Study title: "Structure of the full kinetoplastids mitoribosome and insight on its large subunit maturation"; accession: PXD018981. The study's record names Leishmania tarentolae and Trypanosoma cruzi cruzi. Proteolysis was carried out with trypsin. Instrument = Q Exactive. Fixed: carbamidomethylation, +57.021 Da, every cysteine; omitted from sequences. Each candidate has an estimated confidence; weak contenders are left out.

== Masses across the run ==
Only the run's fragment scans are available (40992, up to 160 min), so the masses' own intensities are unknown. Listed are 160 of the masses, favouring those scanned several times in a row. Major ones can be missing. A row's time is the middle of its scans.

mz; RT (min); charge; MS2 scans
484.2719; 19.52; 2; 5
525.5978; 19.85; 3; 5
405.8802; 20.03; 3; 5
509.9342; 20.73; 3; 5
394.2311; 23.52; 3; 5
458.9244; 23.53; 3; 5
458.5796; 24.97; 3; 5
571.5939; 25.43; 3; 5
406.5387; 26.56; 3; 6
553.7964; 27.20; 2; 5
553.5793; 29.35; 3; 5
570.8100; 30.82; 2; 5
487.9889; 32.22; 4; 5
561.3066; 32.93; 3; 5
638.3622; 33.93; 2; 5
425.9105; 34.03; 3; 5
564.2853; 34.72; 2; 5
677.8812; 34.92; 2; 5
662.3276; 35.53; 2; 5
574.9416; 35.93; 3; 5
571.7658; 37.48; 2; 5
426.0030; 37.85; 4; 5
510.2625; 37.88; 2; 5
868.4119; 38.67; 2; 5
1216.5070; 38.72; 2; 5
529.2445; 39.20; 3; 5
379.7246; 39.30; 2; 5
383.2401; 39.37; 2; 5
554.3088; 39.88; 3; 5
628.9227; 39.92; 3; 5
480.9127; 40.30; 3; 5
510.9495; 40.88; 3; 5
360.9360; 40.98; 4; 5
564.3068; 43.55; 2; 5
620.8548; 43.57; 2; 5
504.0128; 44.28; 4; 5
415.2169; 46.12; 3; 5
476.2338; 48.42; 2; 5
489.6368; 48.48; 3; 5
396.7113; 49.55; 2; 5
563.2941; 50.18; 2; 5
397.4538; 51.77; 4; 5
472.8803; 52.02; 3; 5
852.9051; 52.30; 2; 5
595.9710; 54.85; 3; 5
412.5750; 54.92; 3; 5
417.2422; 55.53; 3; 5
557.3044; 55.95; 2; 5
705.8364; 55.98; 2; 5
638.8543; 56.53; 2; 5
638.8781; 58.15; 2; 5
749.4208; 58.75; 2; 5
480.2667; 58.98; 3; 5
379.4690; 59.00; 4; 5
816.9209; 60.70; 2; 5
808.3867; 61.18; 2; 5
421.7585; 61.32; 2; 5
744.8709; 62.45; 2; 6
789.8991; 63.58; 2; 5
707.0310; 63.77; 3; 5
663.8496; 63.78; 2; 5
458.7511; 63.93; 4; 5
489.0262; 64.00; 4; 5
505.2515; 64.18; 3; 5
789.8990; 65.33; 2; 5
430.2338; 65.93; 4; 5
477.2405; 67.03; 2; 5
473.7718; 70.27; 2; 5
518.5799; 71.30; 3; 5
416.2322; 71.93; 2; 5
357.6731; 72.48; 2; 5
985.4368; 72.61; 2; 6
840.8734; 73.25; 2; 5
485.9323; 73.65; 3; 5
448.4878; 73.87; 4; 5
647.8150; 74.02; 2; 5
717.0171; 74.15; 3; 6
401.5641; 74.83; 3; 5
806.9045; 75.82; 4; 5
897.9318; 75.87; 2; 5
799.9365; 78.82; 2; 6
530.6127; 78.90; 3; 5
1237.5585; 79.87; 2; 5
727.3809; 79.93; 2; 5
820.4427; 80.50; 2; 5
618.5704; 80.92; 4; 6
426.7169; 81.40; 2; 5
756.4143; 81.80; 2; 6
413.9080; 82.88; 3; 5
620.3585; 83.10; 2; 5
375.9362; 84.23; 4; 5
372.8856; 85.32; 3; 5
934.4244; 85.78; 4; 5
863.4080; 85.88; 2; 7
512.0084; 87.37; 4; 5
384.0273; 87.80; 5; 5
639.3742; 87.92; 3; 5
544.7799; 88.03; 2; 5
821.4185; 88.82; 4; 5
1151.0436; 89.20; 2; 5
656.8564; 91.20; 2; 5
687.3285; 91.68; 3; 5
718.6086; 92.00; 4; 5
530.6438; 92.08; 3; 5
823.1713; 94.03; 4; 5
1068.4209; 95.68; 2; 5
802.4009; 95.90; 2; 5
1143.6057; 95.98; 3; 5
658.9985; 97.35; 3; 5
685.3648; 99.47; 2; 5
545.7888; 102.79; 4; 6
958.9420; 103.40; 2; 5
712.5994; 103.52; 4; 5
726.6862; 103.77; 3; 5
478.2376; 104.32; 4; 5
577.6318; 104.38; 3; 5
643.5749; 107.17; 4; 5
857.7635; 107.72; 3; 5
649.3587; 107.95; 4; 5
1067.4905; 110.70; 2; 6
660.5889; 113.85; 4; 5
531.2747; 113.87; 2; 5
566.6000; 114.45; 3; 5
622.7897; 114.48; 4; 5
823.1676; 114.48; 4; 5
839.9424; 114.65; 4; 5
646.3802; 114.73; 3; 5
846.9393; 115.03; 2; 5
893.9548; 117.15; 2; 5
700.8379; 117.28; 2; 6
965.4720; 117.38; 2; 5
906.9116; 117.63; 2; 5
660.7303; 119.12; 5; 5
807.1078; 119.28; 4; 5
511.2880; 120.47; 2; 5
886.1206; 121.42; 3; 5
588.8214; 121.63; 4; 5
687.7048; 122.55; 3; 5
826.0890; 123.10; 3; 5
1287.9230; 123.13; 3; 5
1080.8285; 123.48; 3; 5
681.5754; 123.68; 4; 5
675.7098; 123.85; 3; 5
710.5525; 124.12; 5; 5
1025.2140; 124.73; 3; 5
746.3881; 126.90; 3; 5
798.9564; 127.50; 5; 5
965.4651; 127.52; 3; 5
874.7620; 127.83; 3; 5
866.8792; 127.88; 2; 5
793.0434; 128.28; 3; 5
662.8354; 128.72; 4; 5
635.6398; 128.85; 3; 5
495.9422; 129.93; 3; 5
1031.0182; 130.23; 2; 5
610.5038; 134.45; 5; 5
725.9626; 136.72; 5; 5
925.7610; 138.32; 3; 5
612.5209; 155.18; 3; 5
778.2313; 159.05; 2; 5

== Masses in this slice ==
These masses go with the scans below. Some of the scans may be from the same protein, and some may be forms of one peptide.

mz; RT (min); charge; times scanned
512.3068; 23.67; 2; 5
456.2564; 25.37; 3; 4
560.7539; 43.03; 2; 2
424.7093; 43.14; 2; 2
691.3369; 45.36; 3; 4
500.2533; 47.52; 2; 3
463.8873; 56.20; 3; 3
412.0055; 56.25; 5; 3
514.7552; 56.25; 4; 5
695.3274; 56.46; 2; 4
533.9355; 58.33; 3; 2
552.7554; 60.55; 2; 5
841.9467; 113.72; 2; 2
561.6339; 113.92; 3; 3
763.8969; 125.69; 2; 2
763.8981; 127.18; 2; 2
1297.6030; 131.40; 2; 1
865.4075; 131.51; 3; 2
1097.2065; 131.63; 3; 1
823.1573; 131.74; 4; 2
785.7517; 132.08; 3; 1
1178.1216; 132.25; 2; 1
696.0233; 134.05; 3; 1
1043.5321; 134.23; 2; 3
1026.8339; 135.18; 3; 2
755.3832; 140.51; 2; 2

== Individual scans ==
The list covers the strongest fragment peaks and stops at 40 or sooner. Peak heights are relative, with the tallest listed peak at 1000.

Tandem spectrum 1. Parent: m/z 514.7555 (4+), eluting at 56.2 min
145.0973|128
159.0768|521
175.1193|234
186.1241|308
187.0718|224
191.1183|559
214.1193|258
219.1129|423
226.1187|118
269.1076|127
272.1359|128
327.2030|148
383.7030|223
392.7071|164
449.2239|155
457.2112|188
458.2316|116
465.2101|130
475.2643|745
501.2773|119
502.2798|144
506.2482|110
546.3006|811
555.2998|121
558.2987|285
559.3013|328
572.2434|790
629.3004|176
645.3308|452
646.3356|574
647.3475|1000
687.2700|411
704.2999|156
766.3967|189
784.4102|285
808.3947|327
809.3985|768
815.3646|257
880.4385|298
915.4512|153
Explained peaks: y6 = 647.3475; y5 = 546.3006; b5 = 572.2434; y4 = 475.2643; a2 = 159.0768; b6 = 687.2700; int(NV-CO) = 186.1241; y7 = 784.4102; int(NV) = 214.1193; b7 = 815.3646; y1 = 175.1193; b2 = 187.0718; y7-H2O^2 = 383.7030; y7-H2O = 766.3967; b4 = 457.2112; y7^2 = 392.7071; y8-H2O^2 = 449.2239; y8 = 915.4512; int(NVL) = 327.2030; b8^2 = 465.2101; y2-NH3 = 272.1359; int(MH) = 269.1076; y10-H2O^2 = 555.2998; y8^2 = 458.2316
Proposed peptide: DANRDDKNVLMHTASVNR
ID confidence: 99%
Lower-ranked matches: nothing close

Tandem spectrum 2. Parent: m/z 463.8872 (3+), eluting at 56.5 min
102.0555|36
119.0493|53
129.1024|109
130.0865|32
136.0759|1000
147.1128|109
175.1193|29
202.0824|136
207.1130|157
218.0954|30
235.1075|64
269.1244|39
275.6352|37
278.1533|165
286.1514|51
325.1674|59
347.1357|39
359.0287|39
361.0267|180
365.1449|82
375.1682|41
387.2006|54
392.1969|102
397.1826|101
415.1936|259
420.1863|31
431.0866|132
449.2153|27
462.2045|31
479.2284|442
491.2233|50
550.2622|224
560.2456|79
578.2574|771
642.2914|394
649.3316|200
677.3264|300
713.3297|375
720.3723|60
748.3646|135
Explained peaks: imm(Y) = 136.0759; b4 = 578.2574; y4 = 479.2284; y5 = 642.2914; y6 = 713.3297; b5 = 677.3264; b3 = 415.1936; a4 = 550.2622; a5 = 649.3316; y2 = 278.1533; int(AY-CO) = 207.1130; int(SN) = 202.0824; b6 = 748.3646; y1 = 147.1128; y1-H2O = 129.1024; y3 = 392.1969; b3-H2O = 397.1826; int(YSN) = 365.1449; b4-H2O = 560.2456; int(AY) = 235.1075; a6 = 720.3723; a3 = 387.2006; b2 = 286.1514; b8-NH3^2 = 491.2233; y3-NH3 = 375.1682; int(YSN-H2O) = 347.1357; b2-NH3 = 269.1244; a1 = 102.0555; y1-NH3 = 130.0865; y4-NH3 = 462.2045; int(REY) = 449.2153
Proposed peptide: EREYVAYSNMK
ID confidence: 99%
Lower-ranked matches: nothing close

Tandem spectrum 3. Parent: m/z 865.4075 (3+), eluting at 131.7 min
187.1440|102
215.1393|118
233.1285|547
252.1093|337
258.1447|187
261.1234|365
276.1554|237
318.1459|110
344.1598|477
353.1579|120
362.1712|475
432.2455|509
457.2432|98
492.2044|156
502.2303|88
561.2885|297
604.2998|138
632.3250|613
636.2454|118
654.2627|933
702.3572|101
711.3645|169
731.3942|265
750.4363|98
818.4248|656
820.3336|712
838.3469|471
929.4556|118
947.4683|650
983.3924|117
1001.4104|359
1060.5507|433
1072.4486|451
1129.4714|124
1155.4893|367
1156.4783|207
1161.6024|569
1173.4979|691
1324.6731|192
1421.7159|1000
Explained peaks: y13 = 1421.7159; b5 = 654.2627; b7-H2O = 820.3336; b10 = 1173.4979; y8 = 818.4248; y9 = 947.4683; y6 = 632.3250; y11 = 1161.6024; int(PY-CO) = 233.1285; y4 = 432.2455; int(TPY-H2O) = 344.1598; int(TPY) = 362.1712; b7 = 838.3469; b9 = 1072.4486; y10 = 1060.5507; b10-H2O = 1155.4893; int(PY) = 261.1234; b8 = 1001.4104; b2 = 252.1093; y5 = 561.2885; y7 = 731.3942; y2 = 276.1554; b10-NH3 = 1156.4783; y12 = 1324.6731; y2-H2O = 258.1447; y13^2 = 711.3645; b8-H2O^2 = 492.2044; int(PYTLE) = 604.2998; b3 = 353.1579; y9-H2O = 929.4556; int(TL) = 215.1393; b8-H2O = 983.3924; int(TL-CO) = 187.1440; y13-H2O^2 = 702.3572
Proposed peptide: HNTWDPSYATPYTLESVAEGVEK
ID confidence: 99%
Lower-ranked matches: nothing close

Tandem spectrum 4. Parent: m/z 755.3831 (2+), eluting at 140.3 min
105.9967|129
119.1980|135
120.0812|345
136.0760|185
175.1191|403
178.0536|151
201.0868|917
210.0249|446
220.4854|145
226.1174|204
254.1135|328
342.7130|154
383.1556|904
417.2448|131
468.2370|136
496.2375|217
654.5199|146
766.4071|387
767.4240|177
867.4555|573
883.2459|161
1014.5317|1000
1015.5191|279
Explained peaks: y8 = 1014.5317; int(AE) = 201.0868; b4 = 383.1556; y7 = 867.4555; y1 = 175.1191; y6 = 766.4071; imm(F) = 120.0812; b3 = 254.1135; b5 = 496.2375; a3 = 226.1174; imm(Y) = 136.0760; y3 = 417.2448
Proposed peptide: [-17.0265]-QAAEIFTSYVLER
ID confidence: 99%
Lower-ranked matches: nothing close

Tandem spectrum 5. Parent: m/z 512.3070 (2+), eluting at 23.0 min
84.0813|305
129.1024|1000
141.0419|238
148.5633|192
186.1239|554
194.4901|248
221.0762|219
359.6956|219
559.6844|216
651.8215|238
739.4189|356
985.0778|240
Explained peaks: b2 = 186.1239; y6 = 739.4189; imm(K-NH3) = 84.0813
Proposed peptide: GKVNIVTHR
ID confidence: 80%
Lower-ranked matches: nothing close

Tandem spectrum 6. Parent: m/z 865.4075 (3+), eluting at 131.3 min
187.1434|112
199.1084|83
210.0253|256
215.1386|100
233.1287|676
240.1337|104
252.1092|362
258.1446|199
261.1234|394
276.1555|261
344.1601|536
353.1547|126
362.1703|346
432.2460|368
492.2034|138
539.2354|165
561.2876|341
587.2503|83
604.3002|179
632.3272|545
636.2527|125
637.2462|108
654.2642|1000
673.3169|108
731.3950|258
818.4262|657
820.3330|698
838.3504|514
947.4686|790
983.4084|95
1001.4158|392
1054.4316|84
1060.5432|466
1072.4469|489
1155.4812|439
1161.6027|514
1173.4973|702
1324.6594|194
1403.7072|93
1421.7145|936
Same precursor as scan 3 and at about the same time. The peaks in common include scan 3's y6, y7, y8, y9, y10, y11, y12 and y13.
Explained peaks: b5 = 654.2642; y13 = 1421.7145; y9 = 947.4686; b10 = 1173.4973; b7-H2O = 820.3330; int(PY-CO) = 233.1287; y8 = 818.4262; y6 = 632.3272; int(TPY-H2O) = 344.1601; b7 = 838.3504; y11 = 1161.6027; b9 = 1072.4469; y10 = 1060.5432; b10-H2O = 1155.4812; int(PY) = 261.1234; b8 = 1001.4158; y4 = 432.2460; b2 = 252.1092; int(TPY) = 362.1703; y5 = 561.2876; y2 = 276.1555; y7 = 731.3950; y2-H2O = 258.1446; y12 = 1324.6594; int(PYTLE) = 604.3002; b4 = 539.2354; b8-H2O^2 = 492.2034; b3 = 353.1547; b5-H2O = 636.2527; int(TL-CO) = 187.1434; int(TL) = 215.1386; b8-H2O = 983.4084; y13-H2O = 1403.7072; b9-H2O = 1054.4316; int(TP) = 199.1084; b10^2 = 587.2503
Proposed peptide: HNTWDPSYATPYTLESVAEGVEK
ID confidence: 99%
Lower-ranked matches: nothing close

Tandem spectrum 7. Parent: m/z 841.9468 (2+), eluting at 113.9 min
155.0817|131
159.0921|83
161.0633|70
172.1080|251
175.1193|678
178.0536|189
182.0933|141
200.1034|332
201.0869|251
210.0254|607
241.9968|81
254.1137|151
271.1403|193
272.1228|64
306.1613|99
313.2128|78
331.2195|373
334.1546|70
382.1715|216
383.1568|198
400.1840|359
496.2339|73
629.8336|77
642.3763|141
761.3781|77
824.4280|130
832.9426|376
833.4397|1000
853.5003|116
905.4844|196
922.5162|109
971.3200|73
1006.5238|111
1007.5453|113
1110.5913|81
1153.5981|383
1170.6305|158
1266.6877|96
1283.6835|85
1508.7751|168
Explained peaks: precursor-NH3^2 = 833.4397; y1 = 175.1193; y9-NH3 = 1153.5981; precursor-H2O^2 = 832.9426; y2 = 331.2195; b4 = 400.1840; b2 = 200.1034; int(AE) = 201.0869; a2 = 172.1080; b4-H2O = 382.1715; b4-NH3 = 383.1568; y7-NH3 = 905.4844; b3 = 271.1403; b13 = 1508.7751; y9 = 1170.6305; b3-NH3 = 254.1137; b2-H2O = 182.0933; y7 = 922.5162; y10-NH3 = 1266.6877; y2-H2O = 313.2128; b7 = 761.3781; int(AAE) = 272.1228
Proposed peptide: QAAEIFTSYVLERR
ID confidence: 99%
Lower-ranked matches: nothing close

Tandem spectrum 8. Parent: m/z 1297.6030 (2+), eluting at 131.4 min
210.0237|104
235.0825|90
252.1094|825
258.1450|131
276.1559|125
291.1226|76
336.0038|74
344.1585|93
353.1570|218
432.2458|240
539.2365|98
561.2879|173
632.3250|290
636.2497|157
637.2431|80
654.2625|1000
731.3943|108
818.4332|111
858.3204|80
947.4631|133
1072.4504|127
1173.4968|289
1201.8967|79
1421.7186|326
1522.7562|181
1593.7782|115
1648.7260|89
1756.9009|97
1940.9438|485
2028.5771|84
The same neutral mass as scan 3, at another charge and at about the same time. Shared peaks include that scan's y2, y4, y5, y6, y7, y8, y9 and y13.
Explained peaks: b5 = 654.2625; b2 = 252.1094; y18 = 1940.9438; y13 = 1421.7186; y6 = 632.3250; b10 = 1173.4968; y4 = 432.2458; b3 = 353.1570; y14 = 1522.7562; y5 = 561.2879; b5-H2O = 636.2497; y9 = 947.4631; y2-H2O = 258.1450; b9 = 1072.4504; y2 = 276.1559; y8 = 818.4332; y7 = 731.3943; b4 = 539.2365; b2-NH3 = 235.0825; b5-NH3 = 637.2431
Proposed peptide: HNTWDPSYATPYTLESVAEGVEK
ID confidence: 99%
Lower-ranked matches: nothing close

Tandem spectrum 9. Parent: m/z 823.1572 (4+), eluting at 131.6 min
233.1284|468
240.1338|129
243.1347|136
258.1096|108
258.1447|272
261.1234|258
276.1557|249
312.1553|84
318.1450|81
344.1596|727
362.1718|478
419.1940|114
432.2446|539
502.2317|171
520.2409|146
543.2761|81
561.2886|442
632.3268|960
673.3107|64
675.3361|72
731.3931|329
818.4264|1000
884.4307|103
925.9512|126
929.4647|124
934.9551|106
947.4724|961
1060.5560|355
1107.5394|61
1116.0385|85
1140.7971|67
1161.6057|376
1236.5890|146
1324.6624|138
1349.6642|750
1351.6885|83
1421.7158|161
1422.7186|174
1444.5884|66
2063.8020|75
Relative to scan 3, this peptide measures about 695.40 Da heavier. Shared peaks include that scan's y6, y7, y8, y9, y10, y11, y12 and y13. Shifted by that mass: scan 3's b5 to 1349.6642 (b11 here).
Explained peaks: y8 = 818.4264; y9 = 947.4724; y6 = 632.3268; b11 = 1349.6642; int(TPY-H2O) = 344.1596; y4 = 432.2446; int(TPY) = 362.1718; int(PY-CO) = 233.1284; y5 = 561.2886; y11 = 1161.6057; y10 = 1060.5560; y7 = 731.3931; y2-H2O = 258.1447; int(PY) = 261.1234; y2 = 276.1557; y13 isotope = 1422.7186; y13 = 1421.7158; b21^2 = 1236.5890; int(PSYAT) = 520.2409; y12 = 1324.6624; int(LE) = 243.1347; b16-H2O^2 = 925.9512; y9-H2O = 929.4647; int(PSYA) = 419.1940; int(AEG) = 258.1096; b16^2 = 934.9551; b15^2 = 884.4307; y5-H2O = 543.2761; b11^2 = 675.3361
Proposed peptide: LPLTDRHNTWDPSYATPYTLESVAEGVEK
ID confidence: 90%
Lower-ranked matches: nothing close

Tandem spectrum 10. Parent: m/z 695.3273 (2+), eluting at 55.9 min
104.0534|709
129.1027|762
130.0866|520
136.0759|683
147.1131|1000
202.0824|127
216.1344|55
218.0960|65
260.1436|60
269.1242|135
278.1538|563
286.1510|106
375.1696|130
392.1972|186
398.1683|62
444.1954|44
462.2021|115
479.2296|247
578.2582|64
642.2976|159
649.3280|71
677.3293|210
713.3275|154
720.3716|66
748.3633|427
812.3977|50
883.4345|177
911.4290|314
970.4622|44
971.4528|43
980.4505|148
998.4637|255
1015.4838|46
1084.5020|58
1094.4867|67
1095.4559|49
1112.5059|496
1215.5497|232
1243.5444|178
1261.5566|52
The same neutral mass as scan 2, in a different charge state. Shared peaks include scan 2's b5, b6, y1, y2, y3, y4, y5 and y6.
Explained peaks: y1 = 147.1131; y1-H2O = 129.1027; imm(M) = 104.0534; imm(Y) = 136.0759; y2 = 278.1538; y1-NH3 = 130.0866; b9 = 1112.5059; b6 = 748.3633; b7 = 911.4290; b8 = 998.4637; y4 = 479.2296; a10 = 1215.5497; b5 = 677.3293; y3 = 392.1972; b10 = 1243.5444; a7 = 883.4345; y5 = 642.2976; y6 = 713.3275; b8-H2O = 980.4505; b2-NH3 = 269.1242; y3-NH3 = 375.1696; int(SN) = 202.0824; y4-NH3 = 462.2021; b2 = 286.1510; a5 = 649.3280; b9-H2O = 1094.4867; a6 = 720.3716; b4 = 578.2582; b3-NH3 = 398.1683; y2-H2O = 260.1436; a9 = 1084.5020; y7 = 812.3977; a8 = 970.4622
Proposed peptide: EREYVAYSNMK
ID confidence: 99%
Lower-ranked matches: nothing close

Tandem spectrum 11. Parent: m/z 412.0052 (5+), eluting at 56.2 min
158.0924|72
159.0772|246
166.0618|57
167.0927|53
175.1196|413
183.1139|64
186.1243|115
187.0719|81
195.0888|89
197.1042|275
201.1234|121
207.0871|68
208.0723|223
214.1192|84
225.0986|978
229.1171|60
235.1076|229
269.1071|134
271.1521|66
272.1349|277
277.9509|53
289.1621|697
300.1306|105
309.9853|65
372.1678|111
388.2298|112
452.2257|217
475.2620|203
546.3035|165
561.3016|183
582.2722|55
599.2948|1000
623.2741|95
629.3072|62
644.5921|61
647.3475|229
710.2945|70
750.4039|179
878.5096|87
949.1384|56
The same neutral mass as scan 1, in a different charge state and at about the same time. Recurring here: that scan's b2, y1, y4, y5 and y6.
Explained peaks: y2 = 289.1621; y1 = 175.1196; y2-NH3 = 272.1349; a2 = 159.0772; y6 = 647.3475; y4 = 475.2620; y5 = 546.3035; y3 = 388.2298; b2 = 187.0719; y1-NH3 = 158.0924; y2-H2O = 271.1521
Proposed peptide: DANRDDKNVLMHTASVNR
ID confidence: 90%
Lower-ranked matches: nothing close

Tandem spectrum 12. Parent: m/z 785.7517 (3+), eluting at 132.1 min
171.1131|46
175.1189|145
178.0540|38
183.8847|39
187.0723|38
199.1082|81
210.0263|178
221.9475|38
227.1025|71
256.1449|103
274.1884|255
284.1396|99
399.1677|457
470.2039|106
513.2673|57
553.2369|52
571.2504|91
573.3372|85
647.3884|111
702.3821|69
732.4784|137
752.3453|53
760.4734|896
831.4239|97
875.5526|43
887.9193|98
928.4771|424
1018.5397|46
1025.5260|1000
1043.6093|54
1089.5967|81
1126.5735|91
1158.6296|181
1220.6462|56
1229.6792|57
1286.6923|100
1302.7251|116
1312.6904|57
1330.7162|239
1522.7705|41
Explained peaks: y9 = 1025.5260; b6 = 760.4734; int(PWD) = 399.1677; y8 = 928.4771; y2 = 274.1884; b11 = 1330.7162; b9 = 1158.6296; y1 = 175.1189; a6 = 732.4784; a11 = 1302.7251; b5 = 647.3884; int(PWDA) = 470.2039; int(PW-CO) = 256.1449; int(PW) = 284.1396; y7 = 831.4239; int(PWDAT) = 571.2504; y10 = 1126.5735; y5 = 573.3372; int(TP) = 199.1082; int(PE) = 227.1025; y6 = 702.3821; y9^2 = 513.2673; b10 = 1229.6792; b8 = 1043.6093; int(AV) = 171.1131; int(DA) = 187.0723
Proposed peptide: LRYTLLPWDATPPEEAVEVR
ID confidence: 99%
Lower-ranked matches: nothing close

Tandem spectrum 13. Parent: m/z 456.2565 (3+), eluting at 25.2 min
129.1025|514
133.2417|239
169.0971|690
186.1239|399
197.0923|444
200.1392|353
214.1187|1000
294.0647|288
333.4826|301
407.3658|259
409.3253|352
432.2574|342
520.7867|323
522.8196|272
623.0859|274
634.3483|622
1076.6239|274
Explained peaks: b2 = 214.1187; y10^2 = 634.3483; y1-H2O = 129.1025; b2-NH3 = 197.0923; a2 = 186.1239; y3 = 432.2574; y8^2 = 520.7867
Proposed peptide: VNIVTHRDREK
ID confidence: 90%
Lower-ranked matches: nothing close

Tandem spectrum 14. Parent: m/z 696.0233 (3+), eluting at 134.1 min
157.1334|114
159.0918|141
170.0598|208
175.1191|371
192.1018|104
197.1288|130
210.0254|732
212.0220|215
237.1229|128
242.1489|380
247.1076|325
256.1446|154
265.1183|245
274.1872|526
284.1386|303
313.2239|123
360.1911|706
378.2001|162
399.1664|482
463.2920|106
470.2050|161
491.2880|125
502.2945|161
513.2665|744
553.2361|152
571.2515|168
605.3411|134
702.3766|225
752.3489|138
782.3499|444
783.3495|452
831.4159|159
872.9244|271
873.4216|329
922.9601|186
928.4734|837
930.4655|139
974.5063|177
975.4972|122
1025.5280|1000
Relative to scan 12, this peptide measures about 269.19 Da lighter. Shared peaks include scan 12's y1, y2, y6, y7, y8, y9 and y9^2. Moved by the same mass: that scan's b5 to 378.2001 (b3 here), b6 to 491.2880 (b4 here).
Explained peaks: y9 = 1025.5280; y8 = 928.4734; y9^2 = 513.2665; b3-H2O = 360.1911; y2 = 274.1872; int(PWD) = 399.1664; y1 = 175.1191; b2-H2O = 247.1076; int(PW) = 284.1386; b2 = 265.1183; y6 = 702.3766; int(PWDAT) = 571.2515; b3 = 378.2001; int(PWDA) = 470.2050; y4 = 502.2945; y7 = 831.4159; int(PW-CO) = 256.1446; imm(W) = 159.0918; a2 = 237.1229; b4 = 491.2880; a4 = 463.2920
Proposed peptide: YTLLPWDATPPEEAVEVR
ID confidence: 99%
Lower-ranked matches: nothing close

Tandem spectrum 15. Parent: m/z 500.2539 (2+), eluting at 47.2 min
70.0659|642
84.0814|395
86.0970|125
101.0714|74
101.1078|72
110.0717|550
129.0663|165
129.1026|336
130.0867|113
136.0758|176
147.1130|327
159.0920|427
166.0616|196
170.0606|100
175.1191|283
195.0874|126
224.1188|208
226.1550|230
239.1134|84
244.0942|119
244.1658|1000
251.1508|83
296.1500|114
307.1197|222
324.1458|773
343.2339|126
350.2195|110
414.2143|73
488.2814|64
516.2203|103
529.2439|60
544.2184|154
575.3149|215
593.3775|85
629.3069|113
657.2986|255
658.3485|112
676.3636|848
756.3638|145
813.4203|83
Explained peaks: y6 = 676.3636; b2 = 324.1458; imm(H) = 110.0717; imm(W) = 159.0920; y1 = 175.1191; y5 = 575.3149; imm(L/I) = 86.0970; a2 = 296.1500; y6-H2O = 658.3485; y7 = 813.4203; y4 = 488.2814
Proposed peptide: WHTSALER
ID confidence: 99%
Lower-ranked matches: nothing close
Further peaks fit a co-eluting peptide: AGDYHLVPK [z=2] - b2 = 129.0663; y1 = 147.1130; b3 = 244.0942; y2 = 244.1658; y3 = 343.2339; b5 = 544.2184; y5 = 593.3775; b6 = 657.2986; b7 = 756.3638

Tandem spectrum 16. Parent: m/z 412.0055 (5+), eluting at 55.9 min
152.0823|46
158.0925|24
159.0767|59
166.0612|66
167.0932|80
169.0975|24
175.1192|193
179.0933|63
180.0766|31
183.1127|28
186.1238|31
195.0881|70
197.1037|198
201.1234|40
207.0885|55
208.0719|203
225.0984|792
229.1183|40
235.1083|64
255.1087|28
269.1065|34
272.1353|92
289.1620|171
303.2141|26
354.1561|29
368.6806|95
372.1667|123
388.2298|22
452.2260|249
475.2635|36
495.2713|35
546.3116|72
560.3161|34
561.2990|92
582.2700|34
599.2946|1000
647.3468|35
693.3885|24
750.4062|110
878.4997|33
Same precursor as scan 11 and at about the same time. Recurring here: scan 11's y1, y2, y3, y4 and y6.
Explained peaks: y1 = 175.1192; y2 = 289.1620; y2-NH3 = 272.1353; a2 = 159.0767; y4 = 475.2635; y6 = 647.3468; y1-NH3 = 158.0925; y3 = 388.2298
Proposed peptide: DANRDDKNVLMHTASVNR
ID confidence: 90%
Lower-ranked matches: nothing close

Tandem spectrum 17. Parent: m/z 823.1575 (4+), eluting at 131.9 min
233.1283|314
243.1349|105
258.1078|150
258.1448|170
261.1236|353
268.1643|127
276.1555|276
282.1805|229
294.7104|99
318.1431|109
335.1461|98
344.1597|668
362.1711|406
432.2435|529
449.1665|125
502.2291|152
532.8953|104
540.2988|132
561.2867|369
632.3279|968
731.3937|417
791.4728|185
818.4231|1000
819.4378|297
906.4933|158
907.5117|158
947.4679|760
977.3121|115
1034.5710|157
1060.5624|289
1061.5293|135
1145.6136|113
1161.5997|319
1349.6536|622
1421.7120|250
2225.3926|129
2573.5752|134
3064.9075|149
Same precursor as scan 9 and at about the same time. The peaks in common include scan 9's y5, y6, y7, y8, y9, y10, y11 and y13.
Explained peaks: y8 = 818.4231; y6 = 632.3279; y9 = 947.4679; int(TPY-H2O) = 344.1597; b11 = 1349.6536; y4 = 432.2435; y7 = 731.3937; int(TPY) = 362.1711; y5 = 561.2867; int(PY) = 261.1236; y11 = 1161.5997; int(PY-CO) = 233.1283; y10 = 1060.5624; y2 = 276.1555; y13 = 1421.7120; y2-H2O = 258.1448; int(AEG) = 258.1078; b5 = 540.2988; int(LE) = 243.1349
Proposed peptide: LPLTDRHNTWDPSYATPYTLESVAEGVEK
ID confidence: 90%
Lower-ranked matches: nothing close

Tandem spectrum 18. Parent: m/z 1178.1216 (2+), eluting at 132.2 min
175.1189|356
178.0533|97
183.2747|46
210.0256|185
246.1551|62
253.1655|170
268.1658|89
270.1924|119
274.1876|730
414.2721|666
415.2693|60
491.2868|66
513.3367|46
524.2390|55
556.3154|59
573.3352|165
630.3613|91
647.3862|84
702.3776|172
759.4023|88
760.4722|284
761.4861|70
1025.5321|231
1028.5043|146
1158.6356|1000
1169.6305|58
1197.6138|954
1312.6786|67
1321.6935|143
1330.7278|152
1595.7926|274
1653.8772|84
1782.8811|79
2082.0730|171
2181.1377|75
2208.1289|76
Same neutral mass as scan 12, at another charge and at about the same time. The peaks in common include that scan's b6, b9, b11, y1, y2, y5, y6 and y9.
Explained peaks: b9 = 1158.6356; y11 = 1197.6138; y2 = 274.1876; y1 = 175.1189; b6 = 760.4722; y14 = 1595.7926; y9 = 1025.5321; y6 = 702.3776; b18 = 2082.0730; b2-NH3 = 253.1655; y5 = 573.3352; b11 = 1330.7278; b2 = 270.1924; b5-NH3 = 630.3613; b14 = 1653.8772; b5 = 647.3862; b15 = 1782.8811; b19 = 2181.1377; int(YTLL) = 491.2868; y5-NH3 = 556.3154; precursor-NH3^2 = 1169.6305; int(PPEEA) = 524.2390
Proposed peptide: LRYTLLPWDATPPEEAVEVR
ID confidence: 90%
Lower-ranked matches: nothing close

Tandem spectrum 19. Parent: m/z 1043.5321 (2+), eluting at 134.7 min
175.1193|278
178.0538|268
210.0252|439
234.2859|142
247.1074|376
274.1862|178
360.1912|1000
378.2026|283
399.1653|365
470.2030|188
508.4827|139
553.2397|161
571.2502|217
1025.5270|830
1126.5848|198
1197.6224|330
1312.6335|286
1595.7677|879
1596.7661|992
The same neutral mass as scan 14, in a different charge state. Recurring here: scan 14's b3, y1, y2 and y9.
Explained peaks: b3-H2O = 360.1912; y14 isotope = 1596.7661; y14 = 1595.7677; y9 = 1025.5270; b2-H2O = 247.1074; int(PWD) = 399.1653; y11 = 1197.6224; y12 = 1312.6335; b3 = 378.2026; y1 = 175.1193; int(PWDAT) = 571.2502; y10 = 1126.5848; int(PWDA) = 470.2030; y2 = 274.1862
Proposed peptide: YTLLPWDATPPEEAVEVR
ID confidence: 90%
Lower-ranked matches: nothing close

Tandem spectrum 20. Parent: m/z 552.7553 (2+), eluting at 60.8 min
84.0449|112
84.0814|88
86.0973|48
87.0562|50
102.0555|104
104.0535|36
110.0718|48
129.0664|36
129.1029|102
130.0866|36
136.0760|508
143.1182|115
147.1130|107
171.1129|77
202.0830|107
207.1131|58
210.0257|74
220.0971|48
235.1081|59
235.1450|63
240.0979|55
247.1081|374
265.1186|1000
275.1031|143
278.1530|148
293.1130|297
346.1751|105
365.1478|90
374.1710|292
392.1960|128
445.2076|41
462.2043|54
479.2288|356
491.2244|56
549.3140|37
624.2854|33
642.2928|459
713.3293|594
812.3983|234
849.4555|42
Compared with scan 2, the neutral mass is about 285.14 Da lighter. Recurring here: scan 2's y1, y2, y3, y4, y5 and y6. Moved by the same mass: that scan's b4 to 293.1130 (b2 here).
Explained peaks: a2 = 265.1186; y6 = 713.3293; imm(Y) = 136.0760; y5 = 642.2928; y4 = 479.2288; b2 = 293.1130; b3-H2O = 374.1710; y7 = 812.3983; y2 = 278.1530; b2-H2O = 275.1031; y3 = 392.1960; int(VA-CO) = 143.1182; imm(E-H2O) = 84.0449; int(SN) = 202.0830; y1 = 147.1130; a1 = 102.0555; y1-H2O = 129.1029; int(YSN) = 365.1478; imm(K-NH3) = 84.0814; int(VA) = 171.1129; int(AY) = 235.1081; int(AY-CO) = 207.1131; y4-NH3 = 462.2043; imm(N) = 87.0562; b4-H2O = 445.2076; imm(M) = 104.0535; y1-NH3 = 130.0866; y5-H2O = 624.2854
Proposed peptide: EYVAYSNMK
ID confidence: 99%
Lower-ranked matches: nothing close

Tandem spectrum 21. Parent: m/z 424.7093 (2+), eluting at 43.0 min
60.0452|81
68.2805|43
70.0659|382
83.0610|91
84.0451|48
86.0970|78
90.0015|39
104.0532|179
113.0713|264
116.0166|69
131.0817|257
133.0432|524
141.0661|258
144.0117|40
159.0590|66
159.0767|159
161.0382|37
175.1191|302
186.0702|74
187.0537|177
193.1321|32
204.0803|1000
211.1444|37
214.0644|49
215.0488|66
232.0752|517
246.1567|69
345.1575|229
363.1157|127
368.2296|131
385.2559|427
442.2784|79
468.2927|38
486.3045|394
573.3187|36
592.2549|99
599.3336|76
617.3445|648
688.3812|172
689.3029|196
Explained peaks: a2 = 204.0803; y5 = 617.3445; a1 = 133.0432; b2 = 232.0752; y3 = 385.2559; y4 = 486.3045; imm(P) = 70.0659; y1 = 175.1191; imm(M) = 104.0532; y6 = 688.3812; y3-NH3 = 368.2296; b3 = 363.1157; imm(L/I) = 86.0970; y5-H2O = 599.3336; b2-H2O = 214.0644; y4-H2O = 468.2927; int(PI) = 211.1444
Proposed peptide: CAMTPIR
ID confidence: 99%
Lower-ranked matches: nothing close

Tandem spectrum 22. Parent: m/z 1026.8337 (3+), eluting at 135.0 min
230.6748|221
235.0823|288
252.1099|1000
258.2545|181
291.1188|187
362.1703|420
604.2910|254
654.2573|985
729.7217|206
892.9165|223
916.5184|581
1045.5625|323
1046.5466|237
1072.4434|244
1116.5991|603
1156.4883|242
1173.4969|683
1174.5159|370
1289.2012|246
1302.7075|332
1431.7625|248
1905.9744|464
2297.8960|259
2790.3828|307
Compared with scan 3, this peptide measures about 484.28 Da heavier. Shared peaks include that scan's b2, b5, b9 and b10. Moved by the same mass: scan 3's y4 to 916.5184 (y9 here), y5 to 1045.5625 (y10 here), y6 to 1116.5991 (y11 here), y8 to 1302.7075 (y13 here), y9 to 1431.7625 (y14 here).
Explained peaks: b2 = 252.1099; b5 = 654.2573; b10 = 1173.4969; y11 = 1116.5991; y9 = 916.5184; y18 = 1905.9744; int(TPY) = 362.1703; y13 = 1302.7075; y10 = 1045.5625; b2-NH3 = 235.0823; y14 = 1431.7625; b9 = 1072.4434; b10-NH3 = 1156.4883
Proposed peptide: HNTWDPSYATPYTLESVAEGVEKLGASR
ID confidence: 90%
Lower-ranked matches: nothing close

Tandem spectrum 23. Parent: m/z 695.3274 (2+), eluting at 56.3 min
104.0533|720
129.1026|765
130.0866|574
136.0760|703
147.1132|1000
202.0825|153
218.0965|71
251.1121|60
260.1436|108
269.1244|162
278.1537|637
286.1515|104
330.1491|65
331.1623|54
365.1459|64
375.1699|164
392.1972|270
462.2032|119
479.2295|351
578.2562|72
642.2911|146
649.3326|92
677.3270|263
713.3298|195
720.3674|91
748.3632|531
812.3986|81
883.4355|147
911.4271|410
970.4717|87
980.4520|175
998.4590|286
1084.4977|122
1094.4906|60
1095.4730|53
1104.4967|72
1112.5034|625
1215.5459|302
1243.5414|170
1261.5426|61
Same precursor as scan 10 and at about the same time. Recurring here: scan 10's b10, y1, y2, y3, y4, y5, y6 and y7.
Explained peaks: y1 = 147.1132; y1-H2O = 129.1026; imm(M) = 104.0533; imm(Y) = 136.0760; y2 = 278.1537; b9 = 1112.5034; y1-NH3 = 130.0866; b6 = 748.3632; b7 = 911.4271; y4 = 479.2295; a10 = 1215.5459; b8 = 998.4590; y3 = 392.1972; b5 = 677.3270; y6 = 713.3298; b8-H2O = 980.4520; b10 = 1243.5414; y3-NH3 = 375.1699; b2-NH3 = 269.1244; int(SN) = 202.0825; a7 = 883.4355; y5 = 642.2911; y4-NH3 = 462.2032; y2-H2O = 260.1436; b2 = 286.1515; a5 = 649.3326; a6 = 720.3674; y7 = 812.3986; y9 = 1104.4967; b4 = 578.2562; int(YSN) = 365.1459; b9-H2O = 1094.4906; b9-NH3 = 1095.4730
Proposed peptide: EREYVAYSNMK
ID confidence: 99%
Lower-ranked matches: nothing close

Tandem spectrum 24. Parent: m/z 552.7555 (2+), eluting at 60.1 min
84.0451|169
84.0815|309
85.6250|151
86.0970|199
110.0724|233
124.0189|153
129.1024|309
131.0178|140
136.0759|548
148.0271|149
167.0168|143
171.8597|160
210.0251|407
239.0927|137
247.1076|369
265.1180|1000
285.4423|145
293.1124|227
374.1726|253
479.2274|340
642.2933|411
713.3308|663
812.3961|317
The same precursor as scan 20. Recurring here: that scan's b2, y4, y5, y6 and y7.
Explained peaks: a2 = 265.1180; y6 = 713.3308; imm(Y) = 136.0759; y5 = 642.2933; y4 = 479.2274; y7 = 812.3961; imm(K-NH3) = 84.0815; y1-H2O = 129.1024; b3-H2O = 374.1726; b2 = 293.1124; imm(E-H2O) = 84.0451
Proposed peptide: EYVAYSNMK
ID confidence: 99%
Lower-ranked matches: nothing close

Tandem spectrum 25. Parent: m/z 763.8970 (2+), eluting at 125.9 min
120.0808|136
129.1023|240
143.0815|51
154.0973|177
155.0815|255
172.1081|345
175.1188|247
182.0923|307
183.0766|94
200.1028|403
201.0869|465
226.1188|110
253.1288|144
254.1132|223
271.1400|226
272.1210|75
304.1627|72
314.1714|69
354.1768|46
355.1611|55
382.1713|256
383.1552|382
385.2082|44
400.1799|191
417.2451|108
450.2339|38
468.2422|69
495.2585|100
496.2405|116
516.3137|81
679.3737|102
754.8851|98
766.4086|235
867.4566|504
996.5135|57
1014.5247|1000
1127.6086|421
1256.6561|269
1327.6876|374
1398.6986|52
Against scan 4, the neutral mass is about 17.03 Da heavier. Recurring here: scan 4's y1, y3, y6, y7 and y8. Moved by the same mass: that scan's b3 to 271.1400, b4 to 400.1799.
Explained peaks: y8 = 1014.5247; y7 = 867.4566; int(AE) = 201.0869; y9 = 1127.6086; b2 = 200.1028; b4-NH3 = 383.1552; y11 = 1327.6876; a2 = 172.1081; b2-H2O = 182.0923; y10 = 1256.6561; b4-H2O = 382.1713; y1 = 175.1188; y6 = 766.4086; b3 = 271.1400; b3-NH3 = 254.1132; b4 = 400.1799; b3-H2O = 253.1288; imm(F) = 120.0808; b5-NH3 = 496.2405; y3 = 417.2451; y5 = 679.3737; b5-H2O = 495.2585; precursor-H2O^2 = 754.8851; b2-NH3 = 183.0766; y4 = 516.3137; y2 = 304.1627; int(AEI) = 314.1714; y8-H2O = 996.5135; int(AA) = 143.0815; int(AAEI) = 385.2082
Proposed peptide: QAAEIFTSYVLER
ID confidence: 99%
Lower-ranked matches: nothing close

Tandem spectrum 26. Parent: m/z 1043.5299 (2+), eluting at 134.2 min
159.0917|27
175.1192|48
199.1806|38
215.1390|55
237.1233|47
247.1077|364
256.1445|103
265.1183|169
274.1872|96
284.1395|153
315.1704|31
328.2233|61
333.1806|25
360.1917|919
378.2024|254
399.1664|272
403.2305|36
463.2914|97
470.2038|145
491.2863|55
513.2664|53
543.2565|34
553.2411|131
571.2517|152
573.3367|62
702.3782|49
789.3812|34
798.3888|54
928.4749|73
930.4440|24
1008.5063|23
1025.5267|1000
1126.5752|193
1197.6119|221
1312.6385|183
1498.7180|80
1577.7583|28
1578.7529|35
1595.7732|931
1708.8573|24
Same neutral mass as scan 14, in a different charge state and at about the same time. The peaks in common include that scan's b3, b4, y1, y2, y6, y8, y9 and y9^2.
Explained peaks: y9 = 1025.5267; y14 = 1595.7732; b3-H2O = 360.1917; b2-H2O = 247.1077; int(PWD) = 399.1664; b3 = 378.2024; y11 = 1197.6119; y10 = 1126.5752; y12 = 1312.6385; b2 = 265.1183; int(PW) = 284.1395; int(PWDAT) = 571.2517; int(PWDA) = 470.2038; int(PW-CO) = 256.1445; a4 = 463.2914; y2 = 274.1872; y13 = 1498.7180; y8 = 928.4749; y5 = 573.3367; int(TLL) = 328.2233; int(TL) = 215.1390; b4 = 491.2863; y14^2 = 798.3888; y9^2 = 513.2664; y6 = 702.3782; y1 = 175.1192; a2 = 237.1233; y3 = 403.2305; y14-NH3 = 1578.7529; y14-H2O^2 = 789.3812; y14-H2O = 1577.7583; imm(W) = 159.0917; y15 = 1708.8573; y9-NH3 = 1008.5063
Proposed peptide: YTLLPWDATPPEEAVEVR
ID confidence: 99%
Lower-ranked matches: nothing close

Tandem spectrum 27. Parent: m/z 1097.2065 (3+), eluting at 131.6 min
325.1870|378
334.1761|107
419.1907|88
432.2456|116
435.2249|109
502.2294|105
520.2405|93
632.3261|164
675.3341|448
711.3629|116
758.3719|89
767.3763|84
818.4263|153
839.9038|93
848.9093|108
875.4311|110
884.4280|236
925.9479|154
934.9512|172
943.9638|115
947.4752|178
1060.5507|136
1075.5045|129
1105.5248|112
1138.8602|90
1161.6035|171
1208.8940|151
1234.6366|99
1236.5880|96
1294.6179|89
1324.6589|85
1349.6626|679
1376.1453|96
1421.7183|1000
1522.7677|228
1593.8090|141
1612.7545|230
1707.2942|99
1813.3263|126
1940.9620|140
The same neutral mass as scan 9, at another charge and at about the same time. Shared peaks include scan 9's y4, y6, y8, y9, y10, y11, y12 and y13.
Explained peaks: y13 = 1421.7183; b11 = 1349.6626; b11^2 = 675.3341; b15^2 = 884.4280; y14 = 1522.7677; y9 = 947.4752; b16^2 = 934.9512; y11 = 1161.6035; y6 = 632.3261; b16-H2O^2 = 925.9479; y8 = 818.4263; y15 = 1593.8090; y18 = 1940.9620; y10 = 1060.5507; y13^2 = 711.3629; y4 = 432.2456; b14^2 = 848.9093; b10 = 1234.6366; b21^2 = 1236.5880; b14-H2O^2 = 839.9038; int(PSYAT) = 520.2405; b13-H2O^2 = 758.3719; int(PSYA) = 419.1907; y12 = 1324.6589; b13^2 = 767.3763
Proposed peptide: LPLTDRHNTWDPSYATPYTLESVAEGVEK
ID confidence: 90%
Lower-ranked matches: nothing close

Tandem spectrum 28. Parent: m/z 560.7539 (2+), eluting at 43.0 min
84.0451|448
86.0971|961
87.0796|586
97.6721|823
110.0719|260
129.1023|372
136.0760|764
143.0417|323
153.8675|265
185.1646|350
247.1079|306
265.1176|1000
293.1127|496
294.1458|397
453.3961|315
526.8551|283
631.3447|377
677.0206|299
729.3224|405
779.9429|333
Compared with scan 20, this peptide measures about 16.00 Da heavier. Shared peaks include that scan's b2. Moved by the same mass: scan 20's y2 to 294.1458, y6 to 729.3224.
Explained peaks: a2 = 265.1176; imm(Y) = 136.0760; b2 = 293.1127; imm(E-H2O) = 84.0451; y6 = 729.3224; y2 = 294.1458; y1-H2O = 129.1023
Proposed peptide: EYVAYSNM[+15.9949]K
ID confidence: 90%
Lower-ranked matches: nothing close

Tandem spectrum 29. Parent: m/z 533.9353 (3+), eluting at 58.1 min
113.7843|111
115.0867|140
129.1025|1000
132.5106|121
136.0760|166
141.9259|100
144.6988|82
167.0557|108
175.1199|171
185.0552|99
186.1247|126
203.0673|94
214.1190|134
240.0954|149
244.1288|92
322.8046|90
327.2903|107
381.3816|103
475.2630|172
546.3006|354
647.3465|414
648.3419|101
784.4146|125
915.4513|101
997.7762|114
Against scan 11, the neutral mass is about 456.21 Da lighter. The peaks in common include scan 11's y1, y4, y5 and y6.
Explained peaks: y6 = 647.3465; y5 = 546.3006; y4 = 475.2630; y1 = 175.1199; y7 = 784.4146; y8 = 915.4513; a2 = 203.0673
Proposed peptide: DDKNVLMHTASVNR
ID confidence: 90%
Lower-ranked matches: nothing close

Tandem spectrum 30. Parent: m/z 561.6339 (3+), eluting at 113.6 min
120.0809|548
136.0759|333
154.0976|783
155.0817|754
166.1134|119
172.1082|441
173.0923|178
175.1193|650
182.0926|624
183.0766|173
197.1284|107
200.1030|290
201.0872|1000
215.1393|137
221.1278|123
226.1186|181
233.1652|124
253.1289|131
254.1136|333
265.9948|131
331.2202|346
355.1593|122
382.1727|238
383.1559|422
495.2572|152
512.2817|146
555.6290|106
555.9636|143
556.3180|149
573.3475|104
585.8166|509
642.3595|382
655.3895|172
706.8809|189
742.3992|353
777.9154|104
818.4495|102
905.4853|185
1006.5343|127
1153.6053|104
Same neutral mass as scan 7, in a different charge state and at about the same time. Shared peaks include that scan's b2, y1 and y2.
Explained peaks: int(AE) = 201.0872; y1 = 175.1193; b2-H2O = 182.0926; imm(F) = 120.0809; y9^2 = 585.8166; a2 = 172.1082; b4-NH3 = 383.1559; y10^2 = 642.3595; y12^2 = 742.3992; y2 = 331.2202; imm(Y) = 136.0759; b3-NH3 = 254.1136; b2 = 200.1030; b4-H2O = 382.1727; y11^2 = 706.8809; y7-NH3 = 905.4853; int(AE-CO) = 173.0923; b2-NH3 = 183.0766; y5-NH3 = 655.3895; b5-H2O = 495.2572; y4-NH3 = 556.3180; y8^2 = 512.2817; precursor-NH3^3 = 555.9636; b3-H2O = 253.1289; y8-NH3 = 1006.5343; y2^2 = 166.1134; precursor-H2O^3 = 555.6290; y9-NH3 = 1153.6053; y4 = 573.3475; y13^2 = 777.9154; y6-NH3 = 818.4495
Proposed peptide: QAAEIFTSYVLERR
ID confidence: 99%
Lower-ranked matches: nothing close

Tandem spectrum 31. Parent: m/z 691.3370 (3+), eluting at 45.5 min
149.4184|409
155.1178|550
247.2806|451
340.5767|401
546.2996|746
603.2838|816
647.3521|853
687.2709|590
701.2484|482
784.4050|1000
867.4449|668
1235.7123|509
Compared with scan 1, this peptide measures about 16.00 Da heavier. Recurring here: that scan's b6, y5, y6 and y7.
Explained peaks: y7 = 784.4050; y6 = 647.3521; y5 = 546.2996; y8-CH4SO = 867.4449; b6 = 687.2709
Proposed peptide: DANRDDKNVLM[+15.9949]HTASVNR
ID confidence: 60%
Lower-ranked matches: nothing close

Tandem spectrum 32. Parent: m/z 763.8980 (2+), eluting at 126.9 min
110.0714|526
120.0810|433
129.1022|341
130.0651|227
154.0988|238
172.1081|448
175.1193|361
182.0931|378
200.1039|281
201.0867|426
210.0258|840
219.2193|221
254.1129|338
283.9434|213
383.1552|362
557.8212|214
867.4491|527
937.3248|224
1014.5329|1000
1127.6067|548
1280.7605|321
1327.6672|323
The same precursor as scan 25. Shared peaks include that scan's b2, y1, y7, y8, y9 and y11.
Explained peaks: y8 = 1014.5329; y9 = 1127.6067; y7 = 867.4491; a2 = 172.1081; imm(F) = 120.0810; int(AE) = 201.0867; b2-H2O = 182.0931; b4-NH3 = 383.1552; y1 = 175.1193; b3-NH3 = 254.1129; y11 = 1327.6672; b2 = 200.1039
Proposed peptide: QAAEIFTSYVLER
ID confidence: 90%
Lower-ranked matches: nothing close

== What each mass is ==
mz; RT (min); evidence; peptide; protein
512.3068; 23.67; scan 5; GKVNIVTHR (uncertain); Enoyl-CoA hydratase/isomerase domain-containing protein (A0A640KUU3), if the peptide is right
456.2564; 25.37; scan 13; VNIVTHRDREK; Enoyl-CoA hydratase/isomerase domain-containing protein (A0A640KUU3)
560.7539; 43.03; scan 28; EYVAYSNM[+15.9949]K; Enoyl-CoA hydratase/isomerase domain-containing protein (A0A640KUU3)
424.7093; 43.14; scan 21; CAMTPIR; Enoyl-CoA hydratase/isomerase domain-containing protein (A0A640KUU3)
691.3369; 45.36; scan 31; DANRDDKNVLM[+15.9949]HTASVNR (uncertain); Enoyl-CoA hydratase/isomerase domain-containing protein (A0A640KUU3), if the peptide is right
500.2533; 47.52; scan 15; WHTSALER; Enoyl-CoA hydratase/isomerase domain-containing protein (A0A640KUU3)
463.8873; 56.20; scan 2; EREYVAYSNMK; Enoyl-CoA hydratase/isomerase domain-containing protein (A0A640KUU3)
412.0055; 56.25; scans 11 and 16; DANRDDKNVLMHTASVNR; Enoyl-CoA hydratase/isomerase domain-containing protein (A0A640KUU3)
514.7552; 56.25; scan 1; DANRDDKNVLMHTASVNR; Enoyl-CoA hydratase/isomerase domain-containing protein (A0A640KUU3)
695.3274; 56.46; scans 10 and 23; EREYVAYSNMK; Enoyl-CoA hydratase/isomerase domain-containing protein (A0A640KUU3)
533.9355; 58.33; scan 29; DDKNVLMHTASVNR; Enoyl-CoA hydratase/isomerase domain-containing protein (A0A640KUU3)
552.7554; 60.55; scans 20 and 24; EYVAYSNMK; Enoyl-CoA hydratase/isomerase domain-containing protein (A0A640KUU3)
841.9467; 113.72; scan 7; QAAEIFTSYVLERR; Enoyl-CoA hydratase/isomerase domain-containing protein (A0A640KUU3)
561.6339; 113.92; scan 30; QAAEIFTSYVLERR; Enoyl-CoA hydratase/isomerase domain-containing protein (A0A640KUU3)
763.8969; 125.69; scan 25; QAAEIFTSYVLER; Enoyl-CoA hydratase/isomerase domain-containing protein (A0A640KUU3)
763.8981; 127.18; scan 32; QAAEIFTSYVLER; Enoyl-CoA hydratase/isomerase domain-containing protein (A0A640KUU3)
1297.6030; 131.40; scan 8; HNTWDPSYATPYTLESVAEGVEK; Enoyl-CoA hydratase/isomerase domain-containing protein (A0A640KUU3)
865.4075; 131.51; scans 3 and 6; HNTWDPSYATPYTLESVAEGVEK; Enoyl-CoA hydratase/isomerase domain-containing protein (A0A640KUU3)
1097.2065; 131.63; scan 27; LPLTDRHNTWDPSYATPYTLESVAEGVEK; Enoyl-CoA hydratase/isomerase domain-containing protein (A0A640KUU3)
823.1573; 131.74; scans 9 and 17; LPLTDRHNTWDPSYATPYTLESVAEGVEK; Enoyl-CoA hydratase/isomerase domain-containing protein (A0A640KUU3)
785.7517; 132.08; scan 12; LRYTLLPWDATPPEEAVEVR; Enoyl-CoA hydratase/isomerase domain-containing protein (A0A640KUU3)
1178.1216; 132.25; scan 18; LRYTLLPWDATPPEEAVEVR; Enoyl-CoA hydratase/isomerase domain-containing protein (A0A640KUU3)
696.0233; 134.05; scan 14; YTLLPWDATPPEEAVEVR; Enoyl-CoA hydratase/isomerase domain-containing protein (A0A640KUU3)
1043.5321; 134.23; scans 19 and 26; YTLLPWDATPPEEAVEVR; Enoyl-CoA hydratase/isomerase domain-containing protein (A0A640KUU3)
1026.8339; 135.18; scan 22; HNTWDPSYATPYTLESVAEGVEKLGASR; Enoyl-CoA hydratase/isomerase domain-containing protein (A0A640KUU3)
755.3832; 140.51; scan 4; [-17.0265]-QAAEIFTSYVLER; Enoyl-CoA hydratase/isomerase domain-containing protein (A0A640KUU3)

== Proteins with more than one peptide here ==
- Scans 1, 2, 3, 4, 6, 7, 8, 9, 10, 11, 12, 13, 14, 15, 16, 17, 18, 19, 20, 21, 22, 23, 24, 25, 26, 27, 28, 29, 30 and 32: 14 peptides of Enoyl-CoA hydratase/isomerase domain-containing protein (LtaPh_3633800, A0A640KUU3). These scans cover residues 506-520, 547-614, 617-627, 636-646 and 686-703 of its 1170 residues. Scans 5 and 31 may belong here too.